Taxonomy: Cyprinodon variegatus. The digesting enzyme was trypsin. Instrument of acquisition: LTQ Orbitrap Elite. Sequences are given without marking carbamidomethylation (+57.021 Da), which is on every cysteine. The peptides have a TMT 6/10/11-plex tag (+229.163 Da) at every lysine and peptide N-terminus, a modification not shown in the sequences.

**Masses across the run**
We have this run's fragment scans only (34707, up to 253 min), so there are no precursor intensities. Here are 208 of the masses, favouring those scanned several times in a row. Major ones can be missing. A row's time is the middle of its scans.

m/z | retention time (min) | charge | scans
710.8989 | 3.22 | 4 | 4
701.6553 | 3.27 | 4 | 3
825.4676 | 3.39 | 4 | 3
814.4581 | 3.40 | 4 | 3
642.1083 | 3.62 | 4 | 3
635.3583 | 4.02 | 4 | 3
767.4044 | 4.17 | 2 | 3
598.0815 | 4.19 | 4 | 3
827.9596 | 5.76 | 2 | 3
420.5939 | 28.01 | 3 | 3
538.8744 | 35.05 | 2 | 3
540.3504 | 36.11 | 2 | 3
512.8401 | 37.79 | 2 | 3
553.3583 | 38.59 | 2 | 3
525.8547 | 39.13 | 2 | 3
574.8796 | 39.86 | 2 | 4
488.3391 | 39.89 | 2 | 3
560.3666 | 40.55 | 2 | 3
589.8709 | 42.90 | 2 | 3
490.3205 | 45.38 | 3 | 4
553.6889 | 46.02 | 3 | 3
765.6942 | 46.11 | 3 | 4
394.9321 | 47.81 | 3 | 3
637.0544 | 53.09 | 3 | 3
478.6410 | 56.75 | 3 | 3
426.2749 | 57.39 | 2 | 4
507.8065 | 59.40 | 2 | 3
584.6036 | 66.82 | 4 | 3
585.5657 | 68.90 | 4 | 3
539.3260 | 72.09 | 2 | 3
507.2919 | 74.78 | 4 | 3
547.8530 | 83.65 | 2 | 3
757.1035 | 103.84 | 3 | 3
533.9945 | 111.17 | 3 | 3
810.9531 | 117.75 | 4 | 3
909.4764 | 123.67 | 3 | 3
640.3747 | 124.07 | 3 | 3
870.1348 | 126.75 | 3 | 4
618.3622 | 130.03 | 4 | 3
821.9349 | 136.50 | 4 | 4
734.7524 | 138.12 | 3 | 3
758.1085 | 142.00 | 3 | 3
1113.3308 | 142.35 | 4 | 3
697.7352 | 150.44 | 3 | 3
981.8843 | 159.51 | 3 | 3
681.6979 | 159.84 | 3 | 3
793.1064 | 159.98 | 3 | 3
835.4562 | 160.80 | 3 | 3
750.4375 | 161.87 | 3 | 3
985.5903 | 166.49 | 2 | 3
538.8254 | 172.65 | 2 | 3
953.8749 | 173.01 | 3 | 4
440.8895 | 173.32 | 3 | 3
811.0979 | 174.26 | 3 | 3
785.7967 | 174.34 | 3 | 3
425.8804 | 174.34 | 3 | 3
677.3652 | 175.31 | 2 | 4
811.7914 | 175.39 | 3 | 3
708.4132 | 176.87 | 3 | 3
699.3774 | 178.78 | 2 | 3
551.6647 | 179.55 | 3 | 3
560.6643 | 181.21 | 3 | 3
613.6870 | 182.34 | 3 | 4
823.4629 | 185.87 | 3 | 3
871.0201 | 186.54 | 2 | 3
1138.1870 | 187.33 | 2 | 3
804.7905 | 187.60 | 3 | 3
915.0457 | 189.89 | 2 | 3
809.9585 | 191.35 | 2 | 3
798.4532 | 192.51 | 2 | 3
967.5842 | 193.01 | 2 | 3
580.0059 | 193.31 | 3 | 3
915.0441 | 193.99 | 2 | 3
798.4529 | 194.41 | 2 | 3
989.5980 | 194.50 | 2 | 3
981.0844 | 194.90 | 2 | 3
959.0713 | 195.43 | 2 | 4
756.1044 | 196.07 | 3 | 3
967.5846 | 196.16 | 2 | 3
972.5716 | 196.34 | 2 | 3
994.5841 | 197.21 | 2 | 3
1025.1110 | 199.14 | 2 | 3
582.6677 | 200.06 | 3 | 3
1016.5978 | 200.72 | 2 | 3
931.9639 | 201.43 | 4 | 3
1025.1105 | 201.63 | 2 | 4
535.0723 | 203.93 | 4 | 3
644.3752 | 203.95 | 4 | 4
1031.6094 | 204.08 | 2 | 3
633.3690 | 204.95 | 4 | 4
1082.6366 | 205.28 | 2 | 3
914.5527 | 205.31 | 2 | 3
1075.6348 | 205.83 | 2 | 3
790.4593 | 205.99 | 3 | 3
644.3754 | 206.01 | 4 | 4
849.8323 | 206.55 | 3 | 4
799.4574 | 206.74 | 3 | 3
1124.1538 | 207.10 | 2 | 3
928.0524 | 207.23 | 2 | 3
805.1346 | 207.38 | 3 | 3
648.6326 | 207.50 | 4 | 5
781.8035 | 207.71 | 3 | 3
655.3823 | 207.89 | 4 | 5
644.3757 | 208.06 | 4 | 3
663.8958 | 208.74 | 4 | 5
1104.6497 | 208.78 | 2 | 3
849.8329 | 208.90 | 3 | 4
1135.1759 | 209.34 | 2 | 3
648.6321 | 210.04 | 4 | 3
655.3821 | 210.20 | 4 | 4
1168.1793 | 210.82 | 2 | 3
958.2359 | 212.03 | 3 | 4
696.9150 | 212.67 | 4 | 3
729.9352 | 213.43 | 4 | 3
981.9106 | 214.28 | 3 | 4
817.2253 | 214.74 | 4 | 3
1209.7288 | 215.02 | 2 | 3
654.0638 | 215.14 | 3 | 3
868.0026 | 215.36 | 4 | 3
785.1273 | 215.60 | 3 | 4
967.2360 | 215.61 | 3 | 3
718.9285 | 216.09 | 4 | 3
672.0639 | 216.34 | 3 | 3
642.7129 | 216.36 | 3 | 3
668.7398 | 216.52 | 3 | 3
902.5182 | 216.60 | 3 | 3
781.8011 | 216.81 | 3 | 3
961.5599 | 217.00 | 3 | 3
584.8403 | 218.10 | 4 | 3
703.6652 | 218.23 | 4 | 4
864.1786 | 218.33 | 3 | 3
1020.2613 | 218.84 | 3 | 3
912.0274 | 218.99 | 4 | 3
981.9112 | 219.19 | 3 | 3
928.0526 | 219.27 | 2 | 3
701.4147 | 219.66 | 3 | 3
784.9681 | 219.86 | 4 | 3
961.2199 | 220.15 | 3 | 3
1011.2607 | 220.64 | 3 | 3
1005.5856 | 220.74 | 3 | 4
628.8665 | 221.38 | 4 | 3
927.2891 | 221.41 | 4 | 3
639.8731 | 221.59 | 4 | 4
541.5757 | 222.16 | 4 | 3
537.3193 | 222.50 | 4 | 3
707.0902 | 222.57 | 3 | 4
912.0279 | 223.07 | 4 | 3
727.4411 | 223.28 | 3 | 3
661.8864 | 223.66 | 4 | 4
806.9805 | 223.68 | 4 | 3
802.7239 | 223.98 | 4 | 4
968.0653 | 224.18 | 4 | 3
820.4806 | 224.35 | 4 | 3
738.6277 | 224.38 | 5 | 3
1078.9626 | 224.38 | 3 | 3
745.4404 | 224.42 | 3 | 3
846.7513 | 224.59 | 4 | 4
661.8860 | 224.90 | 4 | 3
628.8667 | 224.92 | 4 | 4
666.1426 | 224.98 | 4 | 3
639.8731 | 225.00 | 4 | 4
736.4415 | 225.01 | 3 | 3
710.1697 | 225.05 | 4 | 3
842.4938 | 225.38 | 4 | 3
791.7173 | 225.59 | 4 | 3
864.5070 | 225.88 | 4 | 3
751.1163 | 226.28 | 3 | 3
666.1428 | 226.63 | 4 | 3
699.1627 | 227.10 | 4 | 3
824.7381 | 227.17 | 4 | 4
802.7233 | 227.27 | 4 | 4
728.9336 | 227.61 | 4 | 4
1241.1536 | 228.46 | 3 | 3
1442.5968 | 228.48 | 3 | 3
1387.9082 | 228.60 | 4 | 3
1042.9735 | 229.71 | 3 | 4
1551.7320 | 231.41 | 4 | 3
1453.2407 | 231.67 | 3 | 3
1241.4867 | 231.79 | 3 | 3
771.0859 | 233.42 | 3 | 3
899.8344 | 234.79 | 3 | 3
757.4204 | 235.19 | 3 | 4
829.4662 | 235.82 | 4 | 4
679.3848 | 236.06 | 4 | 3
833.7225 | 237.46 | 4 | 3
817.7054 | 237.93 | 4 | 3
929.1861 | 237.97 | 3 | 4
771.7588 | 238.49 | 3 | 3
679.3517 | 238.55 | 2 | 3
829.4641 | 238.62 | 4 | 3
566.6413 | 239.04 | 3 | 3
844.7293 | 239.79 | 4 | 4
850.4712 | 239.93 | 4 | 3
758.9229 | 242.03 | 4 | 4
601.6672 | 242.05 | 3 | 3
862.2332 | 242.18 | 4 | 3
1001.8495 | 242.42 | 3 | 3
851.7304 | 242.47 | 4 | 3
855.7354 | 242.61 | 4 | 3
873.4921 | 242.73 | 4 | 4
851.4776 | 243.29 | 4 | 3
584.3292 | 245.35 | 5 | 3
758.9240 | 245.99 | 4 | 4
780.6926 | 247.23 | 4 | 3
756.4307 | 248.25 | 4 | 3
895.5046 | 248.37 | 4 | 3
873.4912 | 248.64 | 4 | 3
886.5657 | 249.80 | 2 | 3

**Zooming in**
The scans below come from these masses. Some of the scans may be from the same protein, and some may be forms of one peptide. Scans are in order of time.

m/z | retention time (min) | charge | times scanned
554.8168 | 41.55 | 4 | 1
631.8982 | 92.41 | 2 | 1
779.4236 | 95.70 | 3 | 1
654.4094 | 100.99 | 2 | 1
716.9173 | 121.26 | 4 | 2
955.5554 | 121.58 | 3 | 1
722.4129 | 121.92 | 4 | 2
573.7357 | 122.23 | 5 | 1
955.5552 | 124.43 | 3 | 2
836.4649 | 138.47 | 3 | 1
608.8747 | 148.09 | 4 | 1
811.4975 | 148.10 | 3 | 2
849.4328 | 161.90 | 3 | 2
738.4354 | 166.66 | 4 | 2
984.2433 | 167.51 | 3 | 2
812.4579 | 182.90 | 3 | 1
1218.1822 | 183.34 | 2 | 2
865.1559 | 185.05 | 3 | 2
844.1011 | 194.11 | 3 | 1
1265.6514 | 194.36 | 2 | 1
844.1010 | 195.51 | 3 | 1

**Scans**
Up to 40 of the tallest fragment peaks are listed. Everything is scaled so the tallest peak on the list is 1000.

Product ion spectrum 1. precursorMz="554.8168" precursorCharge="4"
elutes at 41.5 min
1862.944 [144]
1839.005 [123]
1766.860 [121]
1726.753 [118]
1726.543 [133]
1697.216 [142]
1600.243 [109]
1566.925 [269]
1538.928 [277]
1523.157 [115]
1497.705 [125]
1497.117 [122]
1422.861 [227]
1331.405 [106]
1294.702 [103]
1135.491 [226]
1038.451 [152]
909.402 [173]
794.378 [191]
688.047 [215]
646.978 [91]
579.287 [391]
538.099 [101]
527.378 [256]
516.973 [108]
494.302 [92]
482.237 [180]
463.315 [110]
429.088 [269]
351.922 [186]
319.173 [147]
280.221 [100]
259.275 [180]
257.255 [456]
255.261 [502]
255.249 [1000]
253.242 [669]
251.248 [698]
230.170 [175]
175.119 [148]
Annotation: [(175.119, "y1"), (319.173, "y3"), (482.237, "y4"), (579.287, "y5"), (794.378, "y8"), (909.402, "y9"), (1038.451, "y10"), (1135.491, "y11"), (1422.861, "b6"), (1566.925, "b8"), (1538.928, "a8"), (230.170, "cleaved tag")]
Proposed peptide: KKHPEDGSAPYGSR
P(correct): 0.99
Other possibilities: none found

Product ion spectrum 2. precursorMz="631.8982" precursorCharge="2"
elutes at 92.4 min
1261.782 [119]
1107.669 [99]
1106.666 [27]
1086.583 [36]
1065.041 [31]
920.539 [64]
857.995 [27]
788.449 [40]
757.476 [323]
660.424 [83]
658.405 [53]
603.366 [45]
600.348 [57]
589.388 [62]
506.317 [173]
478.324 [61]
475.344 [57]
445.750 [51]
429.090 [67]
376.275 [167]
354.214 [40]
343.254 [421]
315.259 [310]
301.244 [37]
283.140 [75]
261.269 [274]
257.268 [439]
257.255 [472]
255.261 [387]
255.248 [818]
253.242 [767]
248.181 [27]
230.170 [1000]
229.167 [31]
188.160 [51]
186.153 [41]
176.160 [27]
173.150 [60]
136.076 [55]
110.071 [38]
Annotation: [(376.275, "y1"), (475.344, "y2"), (589.388, "y3"), (660.424, "y4"), (757.476, "y5"), (920.539, "y6"), (343.254, "b1"), (506.317, "b2"), (603.366, "b3"), (788.449, "b5"), (315.259, "a1"), (478.324, "a2"), (283.140, "internal-PAN"), (136.076, "immonium Y"), (230.170, "cleaved tag")]
Proposed peptide: LYPANVK
P(correct): 0.99
Other possibilities: none found

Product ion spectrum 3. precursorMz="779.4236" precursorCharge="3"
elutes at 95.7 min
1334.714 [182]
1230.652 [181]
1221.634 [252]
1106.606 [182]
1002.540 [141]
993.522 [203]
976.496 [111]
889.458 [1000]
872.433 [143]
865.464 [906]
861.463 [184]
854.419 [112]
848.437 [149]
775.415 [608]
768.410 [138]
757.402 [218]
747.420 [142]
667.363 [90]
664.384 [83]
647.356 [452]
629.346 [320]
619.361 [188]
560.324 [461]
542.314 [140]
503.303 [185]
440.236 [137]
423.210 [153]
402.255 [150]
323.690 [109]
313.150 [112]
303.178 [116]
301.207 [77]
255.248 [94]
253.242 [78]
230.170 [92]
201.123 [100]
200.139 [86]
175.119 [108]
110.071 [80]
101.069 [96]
Annotation: [(175.119, "y1"), (303.178, "y2"), (440.236, "y3"), (667.363, "y5"), (768.410, "y6"), (865.464, "y7"), (993.522, "y8"), (1106.606, "y9"), (1221.634, "y10"), (1334.714, "y11"), (301.207, "b1"), (402.255, "b2"), (503.303, "b3"), (560.324, "b4"), (647.356, "b5"), (775.415, "b6"), (889.458, "b7"), (1002.540, "b8"), (1230.652, "b10"), (423.210, "y3-NH3"), (848.437, "y7-NH3"), (976.496, "y8-NH3"), (542.314, "b4-H2O"), (629.346, "b5-H2O"), (757.402, "b6-H2O"), (872.433, "b7-NH3"), (619.361, "a5"), (747.420, "a6"), (861.463, "a7"), (313.150, "internal-PTN"), (110.071, "immonium H"), (230.170, "cleaved tag")]
Proposed peptide: ATTGSQNILDIQPTNIHQR
P(correct): 0.99
Other possibilities: none found

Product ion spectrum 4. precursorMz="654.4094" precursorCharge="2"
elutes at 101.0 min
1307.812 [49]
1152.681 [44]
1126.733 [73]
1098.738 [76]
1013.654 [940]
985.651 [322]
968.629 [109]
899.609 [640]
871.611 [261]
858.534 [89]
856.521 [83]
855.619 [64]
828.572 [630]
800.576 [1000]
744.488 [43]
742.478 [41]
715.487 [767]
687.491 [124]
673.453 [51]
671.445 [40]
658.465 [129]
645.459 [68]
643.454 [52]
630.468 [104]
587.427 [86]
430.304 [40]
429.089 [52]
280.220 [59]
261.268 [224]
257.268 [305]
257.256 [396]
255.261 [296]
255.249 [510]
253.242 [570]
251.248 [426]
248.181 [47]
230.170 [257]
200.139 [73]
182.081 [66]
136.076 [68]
Annotation: [(182.081, "y1"), (587.427, "b1"), (658.465, "b2"), (715.487, "b3"), (828.572, "b4"), (899.609, "b5"), (1013.654, "b6"), (1126.733, "b7"), (630.468, "a2"), (687.491, "a3"), (800.576, "a4"), (871.611, "a5"), (985.651, "a6"), (1098.738, "a7"), (1307.812, "p"), (136.076, "immonium Y"), (230.170, "cleaved tag")]
Proposed peptide: KAGIANLY
P(correct): 0.99
Other possibilities: none found

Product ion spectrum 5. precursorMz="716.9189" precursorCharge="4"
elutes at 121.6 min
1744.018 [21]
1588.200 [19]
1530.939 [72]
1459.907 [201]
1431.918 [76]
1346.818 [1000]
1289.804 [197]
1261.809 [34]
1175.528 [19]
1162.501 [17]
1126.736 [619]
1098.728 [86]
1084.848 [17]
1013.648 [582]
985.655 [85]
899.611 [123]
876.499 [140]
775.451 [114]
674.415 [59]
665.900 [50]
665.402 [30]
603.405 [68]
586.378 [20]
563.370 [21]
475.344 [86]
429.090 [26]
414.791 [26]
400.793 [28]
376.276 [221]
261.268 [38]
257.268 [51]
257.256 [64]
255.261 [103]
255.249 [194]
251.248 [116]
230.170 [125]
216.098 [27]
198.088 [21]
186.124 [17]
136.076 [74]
Against scan 4, the neutral mass is about 1556.84 Da heavier. Shared peaks include scan 4's b5, b6 and b7.
Annotation: [(376.276, "y1"), (475.344, "y2"), (603.405, "y3"), (775.451, "y5"), (876.499, "y6"), (414.791, "b4(2+)"), (899.611, "b5"), (1013.648, "b6"), (1126.736, "b7"), (1289.804, "b8"), (1346.818, "b9"), (1459.907, "b10"), (1530.939, "b11"), (586.378, "y3-NH3"), (665.402, "b9-NH3(2+)"), (985.655, "a6"), (1261.809, "a8"), (1431.918, "a10"), (198.088, "internal-TN-H2O"), (216.098, "internal-TN"), (136.076, "immonium Y"), (230.170, "cleaved tag")]
Proposed peptide: KAGIANLYGIAGSTNVTGDQVK
P(correct): 0.99
Other possibilities: none found

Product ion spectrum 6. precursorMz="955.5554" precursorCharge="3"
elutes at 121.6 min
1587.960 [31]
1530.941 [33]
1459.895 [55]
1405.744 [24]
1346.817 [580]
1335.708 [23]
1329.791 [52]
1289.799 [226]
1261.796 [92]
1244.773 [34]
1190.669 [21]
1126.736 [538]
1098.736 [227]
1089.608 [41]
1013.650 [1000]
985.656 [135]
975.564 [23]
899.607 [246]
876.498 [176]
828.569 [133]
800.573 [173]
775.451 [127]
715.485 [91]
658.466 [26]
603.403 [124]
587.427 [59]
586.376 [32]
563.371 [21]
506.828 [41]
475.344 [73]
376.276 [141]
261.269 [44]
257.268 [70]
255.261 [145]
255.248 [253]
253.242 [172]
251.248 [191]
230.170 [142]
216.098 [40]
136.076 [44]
Same neutral mass as scan 5, in a different charge state and at about the same time. The peaks in common include that scan's b9, b10, b11, y1, y2, y3, y5 and y6.
Annotation: [(376.276, "y1"), (475.344, "y2"), (603.403, "y3"), (775.451, "y5"), (876.498, "y6"), (975.564, "y7"), (1089.608, "y8"), (1405.744, "y12"), (587.427, "b1"), (658.466, "b2"), (715.485, "b3"), (828.569, "b4"), (899.607, "b5"), (1013.650, "b6"), (1126.736, "b7"), (1289.799, "b8"), (1346.817, "b9"), (1459.895, "b10"), (1530.941, "b11"), (1587.960, "b12"), (586.376, "y3-NH3"), (1329.791, "b9-NH3"), (800.573, "a4"), (985.656, "a6"), (1098.736, "a7"), (1261.796, "a8"), (216.098, "internal-TN"), (136.076, "immonium Y"), (230.170, "cleaved tag")]
Proposed peptide: KAGIANLYGIAGSTNVTGDQVK
P(correct): 0.99
Other possibilities: none found

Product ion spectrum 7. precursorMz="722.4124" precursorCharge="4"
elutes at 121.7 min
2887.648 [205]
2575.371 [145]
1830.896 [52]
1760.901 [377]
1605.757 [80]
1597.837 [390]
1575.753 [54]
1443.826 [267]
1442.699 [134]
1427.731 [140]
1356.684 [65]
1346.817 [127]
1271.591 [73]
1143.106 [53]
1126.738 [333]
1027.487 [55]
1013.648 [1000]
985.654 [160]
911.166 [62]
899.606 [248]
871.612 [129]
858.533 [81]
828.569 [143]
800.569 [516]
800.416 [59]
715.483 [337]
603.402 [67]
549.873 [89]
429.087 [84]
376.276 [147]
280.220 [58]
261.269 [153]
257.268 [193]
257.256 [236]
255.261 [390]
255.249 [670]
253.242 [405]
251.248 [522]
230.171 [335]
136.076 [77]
Compared with scan 5, the neutral mass is about 21.97 Da heavier. Recurring here: that scan's b5, b6, b7, b9, y1 and y3.
Annotation: [(376.276, "y1"), (603.402, "y3"), (1356.684, "y11"), (1427.731, "y12"), (1597.837, "y14"), (1760.901, "y15"), (715.483, "b3"), (828.569, "b4"), (899.606, "b5"), (1013.648, "b6"), (1126.738, "b7"), (1346.817, "b9"), (800.569, "a4"), (871.612, "a5"), (985.654, "a6"), (136.076, "immonium Y"), (230.171, "cleaved tag")]
Proposed peptide: KAGIANLYGIAGSTNVTGDQVK with a sodium ion in place of a proton (+21.982 Da); the site is not settled
P(correct): 0.90
Other possibilities: none found

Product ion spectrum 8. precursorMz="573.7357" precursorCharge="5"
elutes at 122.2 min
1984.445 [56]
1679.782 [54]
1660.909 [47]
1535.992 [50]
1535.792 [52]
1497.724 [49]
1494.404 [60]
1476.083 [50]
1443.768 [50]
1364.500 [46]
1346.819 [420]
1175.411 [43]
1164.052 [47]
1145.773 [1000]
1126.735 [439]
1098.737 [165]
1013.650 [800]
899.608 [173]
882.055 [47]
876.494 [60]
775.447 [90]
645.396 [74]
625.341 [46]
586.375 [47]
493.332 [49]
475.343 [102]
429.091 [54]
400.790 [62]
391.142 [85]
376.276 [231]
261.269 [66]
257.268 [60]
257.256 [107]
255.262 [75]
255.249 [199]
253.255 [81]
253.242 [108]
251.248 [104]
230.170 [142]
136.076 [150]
The same neutral mass as scan 6, in a different charge state. The peaks in common include that scan's b5, b6, b7, b9, y1, y2, y5 and y6.
Annotation: [(376.276, "y1"), (475.343, "y2"), (775.447, "y5"), (876.494, "y6"), (899.608, "b5"), (1013.650, "b6"), (1126.735, "b7"), (645.396, "b8(2+)"), (1346.819, "b9"), (586.375, "y3-NH3"), (1098.737, "a7"), (136.076, "immonium Y"), (230.170, "cleaved tag")]
Proposed peptide: KAGIANLYGIAGSTNVTGDQVK
P(correct): 0.90
Other possibilities: none found

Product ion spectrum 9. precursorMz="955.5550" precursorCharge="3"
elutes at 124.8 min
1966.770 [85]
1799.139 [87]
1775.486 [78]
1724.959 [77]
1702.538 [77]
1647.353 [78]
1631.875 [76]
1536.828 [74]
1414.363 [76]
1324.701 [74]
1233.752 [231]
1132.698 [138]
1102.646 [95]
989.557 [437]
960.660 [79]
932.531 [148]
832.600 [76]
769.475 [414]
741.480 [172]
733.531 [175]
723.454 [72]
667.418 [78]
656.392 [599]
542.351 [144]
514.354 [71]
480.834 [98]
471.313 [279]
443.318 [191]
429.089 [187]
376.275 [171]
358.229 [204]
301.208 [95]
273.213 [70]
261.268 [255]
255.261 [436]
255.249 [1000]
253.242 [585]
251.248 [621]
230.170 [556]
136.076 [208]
Annotation: [(376.275, "y1"), (733.531, "y2"), (832.600, "y3"), (960.660, "y4"), (480.834, "y4(2+)"), (1132.698, "y6"), (1233.752, "y7"), (301.208, "b1"), (358.229, "b2"), (471.313, "b3"), (542.351, "b4"), (656.392, "b5"), (769.475, "b6"), (932.531, "b7"), (989.557, "b8"), (1102.646, "b9"), (1631.875, "b15"), (273.213, "a1"), (443.318, "a3"), (514.354, "a4"), (741.480, "a6"), (136.076, "immonium Y"), (230.170, "cleaved tag")]
Proposed peptide: AGIANLYGIAGSTNVTGDQVKK
P(correct): 0.99
Other possibilities: none found

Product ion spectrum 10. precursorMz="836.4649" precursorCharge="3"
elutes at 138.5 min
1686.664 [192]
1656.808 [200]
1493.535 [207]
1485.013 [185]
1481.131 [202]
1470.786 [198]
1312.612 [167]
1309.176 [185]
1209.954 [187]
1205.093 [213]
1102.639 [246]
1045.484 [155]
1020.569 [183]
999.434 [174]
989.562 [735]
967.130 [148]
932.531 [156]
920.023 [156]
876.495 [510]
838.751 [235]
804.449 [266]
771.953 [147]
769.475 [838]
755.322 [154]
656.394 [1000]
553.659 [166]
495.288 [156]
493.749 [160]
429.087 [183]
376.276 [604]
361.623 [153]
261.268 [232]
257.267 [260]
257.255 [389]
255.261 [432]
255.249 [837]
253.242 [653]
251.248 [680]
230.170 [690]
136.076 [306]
Compared with scan 8, the neutral mass is about 357.27 Da lighter. Shared peaks include that scan's y1 and y6. Moved by the same mass: that scan's b6 to 656.394 (b5 here), b7 to 769.475 (b6 here), b9 to 989.562 (b8 here).
Annotation: [(376.276, "y1"), (876.495, "y6"), (656.394, "b5"), (769.475, "b6"), (932.531, "b7"), (989.562, "b8"), (1102.639, "b9"), (136.076, "immonium Y"), (230.170, "cleaved tag")]
Proposed peptide: AGIANLYGIAGSTNVTGDQVK
P(correct): 0.90
Other possibilities: none found

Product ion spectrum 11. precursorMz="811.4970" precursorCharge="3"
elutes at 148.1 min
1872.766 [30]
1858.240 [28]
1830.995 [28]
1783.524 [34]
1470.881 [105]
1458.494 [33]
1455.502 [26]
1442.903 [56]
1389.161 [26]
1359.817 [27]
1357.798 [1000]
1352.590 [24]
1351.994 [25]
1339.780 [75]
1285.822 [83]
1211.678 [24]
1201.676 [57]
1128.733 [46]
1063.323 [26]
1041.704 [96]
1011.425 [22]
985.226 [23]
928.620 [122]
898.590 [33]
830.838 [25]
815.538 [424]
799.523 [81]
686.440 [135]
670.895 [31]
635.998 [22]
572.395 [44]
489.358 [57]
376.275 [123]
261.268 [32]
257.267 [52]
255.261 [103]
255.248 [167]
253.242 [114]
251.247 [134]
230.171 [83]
Annotation: [(376.275, "y1"), (489.358, "y2"), (815.538, "b3"), (928.620, "b4"), (1041.704, "b5"), (1128.733, "b6"), (1357.798, "b8"), (1470.881, "b9"), (572.395, "y3-CH4SO"), (686.440, "y4-CH4SO"), (799.523, "y5-CH4SO"), (898.590, "y6-CH4SO"), (1339.780, "b8-H2O"), (670.895, "b8-NH3(2+)"), (1442.903, "a9"), (230.171, "cleaved tag")]
Proposed peptide: KLDILSNDLVINM(+15.99)IK
P(correct): 0.90
Other possibilities: KLDILSNDLVINM(+15.99)LK (confidence 0.10)
Leucine and isoleucine cannot be told apart here.

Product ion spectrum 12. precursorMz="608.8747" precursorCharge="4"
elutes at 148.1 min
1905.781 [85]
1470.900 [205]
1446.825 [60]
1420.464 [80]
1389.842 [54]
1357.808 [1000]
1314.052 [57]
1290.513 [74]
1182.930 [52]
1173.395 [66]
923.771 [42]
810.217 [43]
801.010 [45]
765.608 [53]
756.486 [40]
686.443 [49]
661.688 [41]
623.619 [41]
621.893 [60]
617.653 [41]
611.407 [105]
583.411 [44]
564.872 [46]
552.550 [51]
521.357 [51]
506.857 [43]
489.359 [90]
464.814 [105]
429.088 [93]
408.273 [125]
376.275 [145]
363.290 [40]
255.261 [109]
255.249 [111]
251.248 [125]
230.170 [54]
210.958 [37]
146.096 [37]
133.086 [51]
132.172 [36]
Same neutral mass as scan 11, in a different charge state and at about the same time. The peaks in common include scan 11's b8, b9, y1 and y2.
Annotation: [(376.275, "y1"), (489.359, "y2"), (408.273, "b3(2+)"), (464.814, "b4(2+)"), (521.357, "b5(2+)"), (564.872, "b6(2+)"), (621.893, "b7(2+)"), (1357.808, "b8"), (1470.900, "b9"), (686.443, "y4-CH4SO"), (230.170, "cleaved tag")]
Proposed peptide: KLDILSNDLVINM(+15.99)IK
P(correct): 0.90
Other possibilities: KLDILSNDLVINM(+15.99)LK (confidence 0.10)
Leucine and isoleucine cannot be told apart here.

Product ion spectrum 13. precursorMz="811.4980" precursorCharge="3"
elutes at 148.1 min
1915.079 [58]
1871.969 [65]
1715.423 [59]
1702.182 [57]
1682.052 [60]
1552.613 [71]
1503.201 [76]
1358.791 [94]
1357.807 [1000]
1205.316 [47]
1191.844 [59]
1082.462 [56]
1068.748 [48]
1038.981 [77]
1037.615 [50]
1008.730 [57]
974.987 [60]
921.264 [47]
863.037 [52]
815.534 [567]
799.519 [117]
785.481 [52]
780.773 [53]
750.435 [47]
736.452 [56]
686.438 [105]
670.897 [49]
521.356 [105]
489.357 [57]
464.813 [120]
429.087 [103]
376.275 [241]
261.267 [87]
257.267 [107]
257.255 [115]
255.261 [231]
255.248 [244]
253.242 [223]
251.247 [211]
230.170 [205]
Same neutral mass as scan 12, at another charge and at about the same time. Shared peaks include scan 12's b4(2+), b5(2+), b8, y1 and y2.
Annotation: [(376.275, "y1"), (489.357, "y2"), (750.435, "y4"), (815.534, "b3"), (464.813, "b4(2+)"), (521.356, "b5(2+)"), (1357.807, "b8"), (785.481, "b10(2+)"), (686.438, "y4-CH4SO"), (799.519, "y5-CH4SO"), (670.897, "b8-NH3(2+)"), (230.170, "cleaved tag")]
Proposed peptide: KLDILSNDLVINM(+15.99)IK
P(correct): 0.90
Other possibilities: KLDILSNDLVINM(+15.99)LK (confidence 0.10)
Leucine and isoleucine cannot be told apart here.

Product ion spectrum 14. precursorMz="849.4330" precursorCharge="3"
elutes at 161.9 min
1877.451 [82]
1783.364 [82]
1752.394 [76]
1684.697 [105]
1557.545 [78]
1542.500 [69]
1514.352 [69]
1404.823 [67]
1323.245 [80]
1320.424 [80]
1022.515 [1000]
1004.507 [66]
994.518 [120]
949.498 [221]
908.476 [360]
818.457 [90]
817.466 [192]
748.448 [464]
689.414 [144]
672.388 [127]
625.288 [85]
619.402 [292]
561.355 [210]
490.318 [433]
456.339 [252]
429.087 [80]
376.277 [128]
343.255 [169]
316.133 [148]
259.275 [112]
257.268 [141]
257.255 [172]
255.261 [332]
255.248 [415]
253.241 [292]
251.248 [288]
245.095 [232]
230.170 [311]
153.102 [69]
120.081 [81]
Annotation: [(376.277, "y1"), (490.318, "y3"), (561.355, "y4"), (689.414, "y5"), (818.457, "y6"), (949.498, "y7"), (343.255, "b1"), (456.339, "b2"), (619.402, "b3"), (748.448, "b4"), (908.476, "b5"), (1022.515, "b6"), (672.388, "y5-NH3"), (1004.507, "b6-H2O"), (994.518, "a6"), (245.095, "internal-PM(+15.99)"), (316.133, "internal-PM(+15.99)A"), (120.081, "immonium F"), (230.170, "cleaved tag")]
Proposed peptide: LLYECNPM(+15.99)AFIMEQAGGK
P(correct): 0.98
Other possibilities: none found

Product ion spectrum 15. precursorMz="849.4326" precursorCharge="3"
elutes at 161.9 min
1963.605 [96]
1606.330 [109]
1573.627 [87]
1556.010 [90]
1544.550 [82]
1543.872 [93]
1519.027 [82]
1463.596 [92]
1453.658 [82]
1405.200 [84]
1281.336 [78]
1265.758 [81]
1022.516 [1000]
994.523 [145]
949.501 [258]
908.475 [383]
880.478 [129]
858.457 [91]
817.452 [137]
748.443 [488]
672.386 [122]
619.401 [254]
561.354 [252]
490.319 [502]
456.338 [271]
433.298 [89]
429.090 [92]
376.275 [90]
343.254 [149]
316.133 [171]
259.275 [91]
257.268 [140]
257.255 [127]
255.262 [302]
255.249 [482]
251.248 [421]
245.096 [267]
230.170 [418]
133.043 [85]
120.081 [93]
Same precursor as scan 14 and at about the same time. Recurring here: scan 14's b3, b4, b5, b6, y1, y3, y4 and y7.
Annotation: [(376.275, "y1"), (433.298, "y2"), (490.319, "y3"), (561.354, "y4"), (949.501, "y7"), (343.254, "b1"), (456.338, "b2"), (619.401, "b3"), (748.443, "b4"), (908.475, "b5"), (1022.516, "b6"), (672.386, "y5-NH3"), (880.478, "a5"), (994.523, "a6"), (245.096, "internal-PM(+15.99)"), (316.133, "internal-PM(+15.99)A"), (120.081, "immonium F"), (133.043, "immonium C(cam)"), (230.170, "cleaved tag")]
Proposed peptide: LLYECNPM(+15.99)AFIMEQAGGK
P(correct): 0.95
Other possibilities: none found

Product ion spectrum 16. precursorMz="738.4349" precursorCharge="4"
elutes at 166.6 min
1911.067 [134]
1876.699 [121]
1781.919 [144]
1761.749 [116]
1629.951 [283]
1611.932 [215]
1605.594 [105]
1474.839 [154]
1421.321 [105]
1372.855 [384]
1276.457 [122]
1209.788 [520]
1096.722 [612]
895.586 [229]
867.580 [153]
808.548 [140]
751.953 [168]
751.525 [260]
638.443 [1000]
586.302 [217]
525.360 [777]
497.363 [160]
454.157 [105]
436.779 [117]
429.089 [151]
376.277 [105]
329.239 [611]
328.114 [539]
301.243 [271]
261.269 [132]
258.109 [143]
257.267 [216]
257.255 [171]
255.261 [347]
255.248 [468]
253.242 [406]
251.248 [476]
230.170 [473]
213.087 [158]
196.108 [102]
Annotation: [(376.277, "y1"), (1096.722, "y5"), (1209.788, "y6"), (1372.855, "y7"), (1629.951, "y9"), (329.239, "b1"), (525.360, "b3"), (638.443, "b4"), (751.525, "b5"), (808.548, "b6"), (895.586, "b7"), (1611.932, "y9-H2O"), (301.243, "a1"), (497.363, "a3"), (867.580, "a7"), (213.087, "internal-PD"), (258.109, "internal-QE"), (328.114, "internal-PDD"), (230.170, "cleaved tag")]
Proposed peptide: VPVILGSPDDVQEYISIYKK
P(correct): 0.99
Other possibilities: none found

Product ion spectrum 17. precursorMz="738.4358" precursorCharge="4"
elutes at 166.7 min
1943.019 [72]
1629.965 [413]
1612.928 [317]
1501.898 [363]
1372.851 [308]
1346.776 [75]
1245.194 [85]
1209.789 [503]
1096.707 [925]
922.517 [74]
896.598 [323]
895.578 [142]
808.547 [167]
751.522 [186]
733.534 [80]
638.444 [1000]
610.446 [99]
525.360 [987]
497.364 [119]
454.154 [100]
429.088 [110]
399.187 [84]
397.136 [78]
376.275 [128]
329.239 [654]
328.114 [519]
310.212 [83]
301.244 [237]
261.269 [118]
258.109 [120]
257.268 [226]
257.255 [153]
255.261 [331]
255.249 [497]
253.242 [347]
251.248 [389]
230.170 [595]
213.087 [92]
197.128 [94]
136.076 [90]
The same precursor as scan 16 and at about the same time. Shared peaks include that scan's b5, b6, b7, y1, y5, y6, y7 and y9.
Annotation: [(376.275, "y1"), (733.534, "y2"), (896.598, "y3"), (1096.707, "y5"), (1209.789, "y6"), (1372.851, "y7"), (1501.898, "y8"), (1629.965, "y9"), (922.517, "y11(2+)"), (329.239, "b1"), (525.360, "b3"), (638.444, "b4"), (751.522, "b5"), (808.547, "b6"), (895.578, "b7"), (1612.928, "y9-NH3"), (301.244, "a1"), (497.364, "a3"), (610.446, "a4"), (197.128, "internal-PV"), (213.087, "internal-PD"), (258.109, "internal-QE"), (310.212, "internal-PVI"), (328.114, "internal-PDD"), (136.076, "immonium Y"), (230.170, "cleaved tag")]
Proposed peptide: VPVILGSPDDVQEYISIYKK
P(correct): 0.99
Other possibilities: none found

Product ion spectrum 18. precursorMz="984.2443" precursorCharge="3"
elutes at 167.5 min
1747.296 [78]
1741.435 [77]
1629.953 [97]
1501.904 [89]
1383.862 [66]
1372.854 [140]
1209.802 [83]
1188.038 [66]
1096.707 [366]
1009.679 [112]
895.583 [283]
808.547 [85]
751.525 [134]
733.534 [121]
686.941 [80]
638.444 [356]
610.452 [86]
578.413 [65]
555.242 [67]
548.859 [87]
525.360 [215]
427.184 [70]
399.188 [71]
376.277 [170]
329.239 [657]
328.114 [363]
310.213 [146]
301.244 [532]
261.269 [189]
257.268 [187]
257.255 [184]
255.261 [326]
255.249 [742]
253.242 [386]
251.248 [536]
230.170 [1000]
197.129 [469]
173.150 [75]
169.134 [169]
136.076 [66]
The same neutral mass as scan 16, at another charge. The peaks in common include that scan's b5, b6, b7, y1, y5, y6, y7 and y9.
Annotation: [(376.277, "y1"), (733.534, "y2"), (1009.679, "y4"), (1096.707, "y5"), (548.859, "y5(2+)"), (1209.802, "y6"), (1372.854, "y7"), (686.941, "y7(2+)"), (1501.904, "y8"), (1629.953, "y9"), (329.239, "b1"), (525.360, "b3"), (638.444, "b4"), (751.525, "b5"), (808.547, "b6"), (895.583, "b7"), (301.244, "a1"), (610.452, "a4"), (169.134, "internal-PV-CO"), (197.129, "internal-PV"), (310.213, "internal-PVI"), (328.114, "internal-PDD"), (427.184, "internal-PDDV"), (555.242, "internal-PDDVQ"), (136.076, "immonium Y"), (230.170, "cleaved tag")]
Proposed peptide: VPVILGSPDDVQEYISIYKK
P(correct): 0.99
Other possibilities: none found

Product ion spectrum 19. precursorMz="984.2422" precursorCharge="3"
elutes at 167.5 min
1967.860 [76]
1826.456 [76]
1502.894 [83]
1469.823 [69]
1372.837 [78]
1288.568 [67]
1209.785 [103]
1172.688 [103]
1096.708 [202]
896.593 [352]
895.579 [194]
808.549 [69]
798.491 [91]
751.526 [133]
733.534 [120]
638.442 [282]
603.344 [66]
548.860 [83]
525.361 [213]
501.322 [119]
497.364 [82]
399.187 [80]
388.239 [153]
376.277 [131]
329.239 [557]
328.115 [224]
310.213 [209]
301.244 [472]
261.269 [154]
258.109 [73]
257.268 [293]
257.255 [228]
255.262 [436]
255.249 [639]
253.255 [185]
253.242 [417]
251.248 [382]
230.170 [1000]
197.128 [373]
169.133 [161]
The same neutral mass as scan 16, in a different charge state. Recurring here: scan 16's b4, b5, b6, b7, y1, y5, y6 and y7.
Annotation: [(376.277, "y1"), (733.534, "y2"), (896.593, "y3"), (1096.708, "y5"), (548.860, "y5(2+)"), (1209.785, "y6"), (1372.837, "y7"), (329.239, "b1"), (525.361, "b3"), (638.442, "b4"), (751.526, "b5"), (808.549, "b6"), (895.579, "b7"), (301.244, "a1"), (497.364, "a3"), (310.213, "internal-PVI"), (328.115, "internal-PDD"), (230.170, "cleaved tag")]
Proposed peptide: VPVILGSPDDVQEYISIYKK
P(correct): 0.99
Other possibilities: none found

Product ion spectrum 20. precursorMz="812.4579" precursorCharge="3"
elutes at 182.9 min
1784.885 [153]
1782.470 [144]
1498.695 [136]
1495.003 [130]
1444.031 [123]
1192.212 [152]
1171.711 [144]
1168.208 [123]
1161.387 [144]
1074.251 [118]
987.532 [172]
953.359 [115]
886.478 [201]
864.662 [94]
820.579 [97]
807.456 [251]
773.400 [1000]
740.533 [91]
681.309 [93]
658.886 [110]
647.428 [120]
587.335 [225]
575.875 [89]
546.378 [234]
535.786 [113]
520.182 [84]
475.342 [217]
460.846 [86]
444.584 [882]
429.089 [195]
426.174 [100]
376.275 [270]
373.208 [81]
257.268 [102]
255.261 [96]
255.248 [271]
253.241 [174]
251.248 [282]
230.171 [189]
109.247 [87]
Annotation: [(376.275, "y1"), (475.342, "y2"), (546.378, "y3"), (647.428, "y4"), (807.456, "y5"), (587.335, "b4"), (773.400, "b6"), (886.478, "b7"), (987.532, "b8"), (230.171, "cleaved tag")]
Proposed peptide: AQGTGELTTLLNSICTAVK
P(correct): 0.99
Other possibilities: none found

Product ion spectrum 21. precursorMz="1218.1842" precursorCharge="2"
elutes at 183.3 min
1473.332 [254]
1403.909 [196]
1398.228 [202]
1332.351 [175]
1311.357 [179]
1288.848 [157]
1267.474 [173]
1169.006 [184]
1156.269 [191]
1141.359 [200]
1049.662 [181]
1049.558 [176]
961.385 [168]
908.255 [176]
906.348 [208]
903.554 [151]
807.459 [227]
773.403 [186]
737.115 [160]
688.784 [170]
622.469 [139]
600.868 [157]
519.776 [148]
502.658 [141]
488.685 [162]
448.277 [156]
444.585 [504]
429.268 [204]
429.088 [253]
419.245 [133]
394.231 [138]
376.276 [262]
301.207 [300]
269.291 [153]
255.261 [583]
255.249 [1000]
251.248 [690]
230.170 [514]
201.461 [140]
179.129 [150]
The same neutral mass as scan 20, in a different charge state and at about the same time. Shared peaks include that scan's b6, y1 and y5.
Annotation: [(376.276, "y1"), (807.459, "y5"), (301.207, "b1"), (429.268, "b2"), (773.403, "b6"), (230.170, "cleaved tag")]
Proposed peptide: AQGTGELTTLLNSICTAVK
P(correct): 0.90
Other possibilities: none found

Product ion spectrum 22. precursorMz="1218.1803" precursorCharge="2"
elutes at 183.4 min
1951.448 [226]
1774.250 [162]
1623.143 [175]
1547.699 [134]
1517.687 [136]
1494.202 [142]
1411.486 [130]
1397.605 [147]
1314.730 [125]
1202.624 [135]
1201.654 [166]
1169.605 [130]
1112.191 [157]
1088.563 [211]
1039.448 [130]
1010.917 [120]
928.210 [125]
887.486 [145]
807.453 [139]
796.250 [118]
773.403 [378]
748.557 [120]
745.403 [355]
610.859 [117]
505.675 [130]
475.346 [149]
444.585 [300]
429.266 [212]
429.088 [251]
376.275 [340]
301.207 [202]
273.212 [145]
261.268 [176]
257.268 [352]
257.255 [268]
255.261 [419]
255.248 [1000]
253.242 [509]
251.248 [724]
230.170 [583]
The same neutral mass as scan 20, in a different charge state and at about the same time. Shared peaks include that scan's b6, y1, y2 and y5.
Annotation: [(376.275, "y1"), (475.346, "y2"), (807.453, "y5"), (301.207, "b1"), (429.266, "b2"), (773.403, "b6"), (1088.563, "b9"), (1201.654, "b10"), (1314.730, "b11"), (887.486, "y14-H2O(2+)"), (273.212, "a1"), (745.403, "a6"), (230.170, "cleaved tag")]
Proposed peptide: AQGTGELTTLLNSICTAVK
P(correct): 0.99
Other possibilities: none found

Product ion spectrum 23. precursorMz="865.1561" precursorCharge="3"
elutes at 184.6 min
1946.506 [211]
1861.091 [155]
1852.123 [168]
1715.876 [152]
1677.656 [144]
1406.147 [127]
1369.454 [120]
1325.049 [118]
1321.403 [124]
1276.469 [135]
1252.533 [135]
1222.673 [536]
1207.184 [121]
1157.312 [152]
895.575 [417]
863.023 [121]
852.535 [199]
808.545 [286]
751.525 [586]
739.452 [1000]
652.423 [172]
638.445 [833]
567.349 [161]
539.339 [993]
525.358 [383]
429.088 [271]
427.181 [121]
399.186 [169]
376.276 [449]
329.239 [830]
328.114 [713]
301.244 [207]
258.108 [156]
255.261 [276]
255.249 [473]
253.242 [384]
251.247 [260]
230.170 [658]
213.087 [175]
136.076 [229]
Against scan 19, this peptide measures about 357.26 Da lighter. The peaks in common include that scan's b1, b3, b4, b5, b6, b7 and y1. Moved by the same mass: scan 19's y3 to 539.339 (y2 here), y5 to 739.452 (y4 here), y6 to 852.535 (y5 here).
Annotation: [(376.276, "y1"), (539.339, "y2"), (652.423, "y3"), (739.452, "y4"), (852.535, "y5"), (329.239, "b1"), (525.358, "b3"), (638.445, "b4"), (751.525, "b5"), (808.545, "b6"), (895.575, "b7"), (1222.673, "b10"), (301.244, "a1"), (213.087, "internal-PD"), (258.108, "internal-QE"), (328.114, "internal-PDD"), (427.181, "internal-PDDV"), (567.349, "internal-PVILGS"), (136.076, "immonium Y"), (230.170, "cleaved tag")]
Proposed peptide: VPVILGSPDDVQEYISIYK
P(correct): 0.99
Other possibilities: none found

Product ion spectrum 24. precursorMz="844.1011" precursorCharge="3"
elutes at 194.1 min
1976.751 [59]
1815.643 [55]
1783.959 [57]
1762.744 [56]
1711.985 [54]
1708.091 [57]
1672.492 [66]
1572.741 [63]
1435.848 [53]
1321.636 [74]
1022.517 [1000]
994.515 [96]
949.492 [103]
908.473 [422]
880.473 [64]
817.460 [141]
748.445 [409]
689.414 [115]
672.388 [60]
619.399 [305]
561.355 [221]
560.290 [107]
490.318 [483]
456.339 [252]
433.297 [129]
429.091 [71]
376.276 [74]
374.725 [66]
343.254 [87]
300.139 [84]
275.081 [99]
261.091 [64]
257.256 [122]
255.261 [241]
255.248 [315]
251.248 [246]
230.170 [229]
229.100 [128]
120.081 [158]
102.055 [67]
Against scan 15, this peptide measures about 15.99 Da lighter. Recurring here: scan 15's b4, b5, b6, y1, y2, y3, y4 and y7.
Annotation: [(376.276, "y1"), (433.297, "y2"), (490.318, "y3"), (561.355, "y4"), (689.414, "y5"), (949.492, "y7"), (343.254, "b1"), (456.339, "b2"), (619.399, "b3"), (748.445, "b4"), (908.473, "b5"), (1022.517, "b6"), (1321.636, "b9"), (672.388, "y5-NH3"), (229.100, "internal-PM"), (261.091, "internal-ME"), (275.081, "internal-CN"), (300.139, "internal-PMA"), (560.290, "internal-PMAFI"), (102.055, "immonium E"), (120.081, "immonium F"), (230.170, "cleaved tag")]
Proposed peptide: LLYECNPMAFIMEQAGGK
P(correct): 0.99
Other possibilities: none found

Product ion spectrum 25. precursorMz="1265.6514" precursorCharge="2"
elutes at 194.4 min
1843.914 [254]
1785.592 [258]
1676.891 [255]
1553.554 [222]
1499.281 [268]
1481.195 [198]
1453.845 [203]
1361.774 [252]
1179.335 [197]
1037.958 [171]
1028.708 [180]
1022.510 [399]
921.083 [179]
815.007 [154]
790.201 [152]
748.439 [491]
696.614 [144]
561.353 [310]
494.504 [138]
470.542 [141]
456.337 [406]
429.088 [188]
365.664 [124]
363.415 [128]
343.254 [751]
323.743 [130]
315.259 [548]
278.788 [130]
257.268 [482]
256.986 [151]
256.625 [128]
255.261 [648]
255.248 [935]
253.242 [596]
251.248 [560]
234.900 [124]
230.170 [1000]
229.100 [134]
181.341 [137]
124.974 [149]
Same neutral mass as scan 24, in a different charge state and at about the same time. Recurring here: that scan's b1, b2, b4, b6 and y4.
Annotation: [(561.353, "y4"), (343.254, "b1"), (456.337, "b2"), (748.439, "b4"), (1022.510, "b6"), (315.259, "a1"), (230.170, "cleaved tag")]
Proposed peptide: LLYECNPMAFIMEQAGGK
P(correct): 0.90
Other possibilities: none found

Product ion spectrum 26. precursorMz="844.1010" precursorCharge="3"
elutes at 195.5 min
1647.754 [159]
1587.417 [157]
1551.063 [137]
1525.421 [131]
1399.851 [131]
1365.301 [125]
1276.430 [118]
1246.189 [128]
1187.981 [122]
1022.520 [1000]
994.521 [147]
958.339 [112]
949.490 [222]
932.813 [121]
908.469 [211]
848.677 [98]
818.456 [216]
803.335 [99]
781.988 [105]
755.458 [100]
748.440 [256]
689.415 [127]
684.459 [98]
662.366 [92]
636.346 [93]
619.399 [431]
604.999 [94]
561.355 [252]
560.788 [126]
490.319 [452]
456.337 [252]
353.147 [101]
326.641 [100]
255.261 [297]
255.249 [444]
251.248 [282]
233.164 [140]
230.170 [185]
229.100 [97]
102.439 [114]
Same precursor as scan 24. Shared peaks include scan 24's b3, b4, b5, b6, y3, y4, y5 and y7.
Annotation: [(490.319, "y3"), (561.355, "y4"), (689.415, "y5"), (818.456, "y6"), (949.490, "y7"), (456.337, "b2"), (619.399, "b3"), (748.440, "b4"), (908.469, "b5"), (1022.520, "b6"), (994.521, "a6"), (229.100, "internal-PM"), (230.170, "cleaved tag")]
Proposed peptide: LLYECNPMAFIMEQAGGK
P(correct): 0.99
Other possibilities: none found

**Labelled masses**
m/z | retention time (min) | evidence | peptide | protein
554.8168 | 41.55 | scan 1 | KKHPEDGSAPYGSR | Fructose-1,6-bisphosphatase 1 (A0A3Q2C6C7)
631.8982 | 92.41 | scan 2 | LYPANVK | Fructose-1,6-bisphosphatase 1 (A0A3Q2C6C7)
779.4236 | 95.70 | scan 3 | ATTGSQNILDIQPTNIHQR | Fructose-1,6-bisphosphatase 1 (A0A3Q2C6C7)
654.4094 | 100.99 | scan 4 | KAGIANLY | Fructose-1,6-bisphosphatase 1 (A0A3Q2C6C7)
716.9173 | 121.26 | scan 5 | KAGIANLYGIAGSTNVTGDQVK | Fructose-1,6-bisphosphatase 1 (A0A3Q2C6C7)
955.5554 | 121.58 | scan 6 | KAGIANLYGIAGSTNVTGDQVK | Fructose-1,6-bisphosphatase 1 (A0A3Q2C6C7)
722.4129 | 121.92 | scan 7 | KAGIANLYGIAGSTNVTGDQVK with a sodium ion in place of a proton (+21.982 Da); the site is not settled | Fructose-1,6-bisphosphatase 1 (A0A3Q2C6C7)
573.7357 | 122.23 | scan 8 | KAGIANLYGIAGSTNVTGDQVK | Fructose-1,6-bisphosphatase 1 (A0A3Q2C6C7)
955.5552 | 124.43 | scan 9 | AGIANLYGIAGSTNVTGDQVKK | Fructose-1,6-bisphosphatase 1 (A0A3Q2C6C7)
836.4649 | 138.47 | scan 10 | AGIANLYGIAGSTNVTGDQVK | Fructose-1,6-bisphosphatase 1 (A0A3Q2C6C7)
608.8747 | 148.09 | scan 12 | KLDILSNDLVINM(+15.99)IK | Fructose-1,6-bisphosphatase 1 (A0A3Q2C6C7)
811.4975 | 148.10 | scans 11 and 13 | KLDILSNDLVINM(+15.99)IK | Fructose-1,6-bisphosphatase 1 (A0A3Q2C6C7)
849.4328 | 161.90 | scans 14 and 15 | LLYECNPM(+15.99)AFIMEQAGGK | Fructose-1,6-bisphosphatase 1 (A0A3Q2C6C7)
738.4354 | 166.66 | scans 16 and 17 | VPVILGSPDDVQEYISIYKK | Fructose-1,6-bisphosphatase 1 (A0A3Q2C6C7)
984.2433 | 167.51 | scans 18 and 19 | VPVILGSPDDVQEYISIYKK | Fructose-1,6-bisphosphatase 1 (A0A3Q2C6C7)
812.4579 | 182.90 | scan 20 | AQGTGELTTLLNSICTAVK | Fructose-1,6-bisphosphatase 1 (A0A3Q2C6C7)
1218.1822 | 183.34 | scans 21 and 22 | AQGTGELTTLLNSICTAVK | Fructose-1,6-bisphosphatase 1 (A0A3Q2C6C7)
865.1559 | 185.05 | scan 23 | VPVILGSPDDVQEYISIYK | Fructose-1,6-bisphosphatase 1 (A0A3Q2C6C7)
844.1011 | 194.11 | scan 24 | LLYECNPMAFIMEQAGGK | Fructose-1,6-bisphosphatase 1 (A0A3Q2C6C7)
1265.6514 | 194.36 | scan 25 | LLYECNPMAFIMEQAGGK | Fructose-1,6-bisphosphatase 1 (A0A3Q2C6C7)
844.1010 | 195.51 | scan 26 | LLYECNPMAFIMEQAGGK | Fructose-1,6-bisphosphatase 1 (A0A3Q2C6C7)

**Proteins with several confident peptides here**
- Scans 1, 2, 3, 4, 5, 6, 7, 8, 9, 10, 11, 12, 13, 14, 15, 16, 17, 18, 19, 20, 21, 22, 23, 24, 25 and 26: 12 peptides of Fructose-1,6-bisphosphatase 1 (A0A3Q2C6C7). These scans cover residues 48-66, 74-110, 254-267, 287-293 and 301-357 of its 360 residues.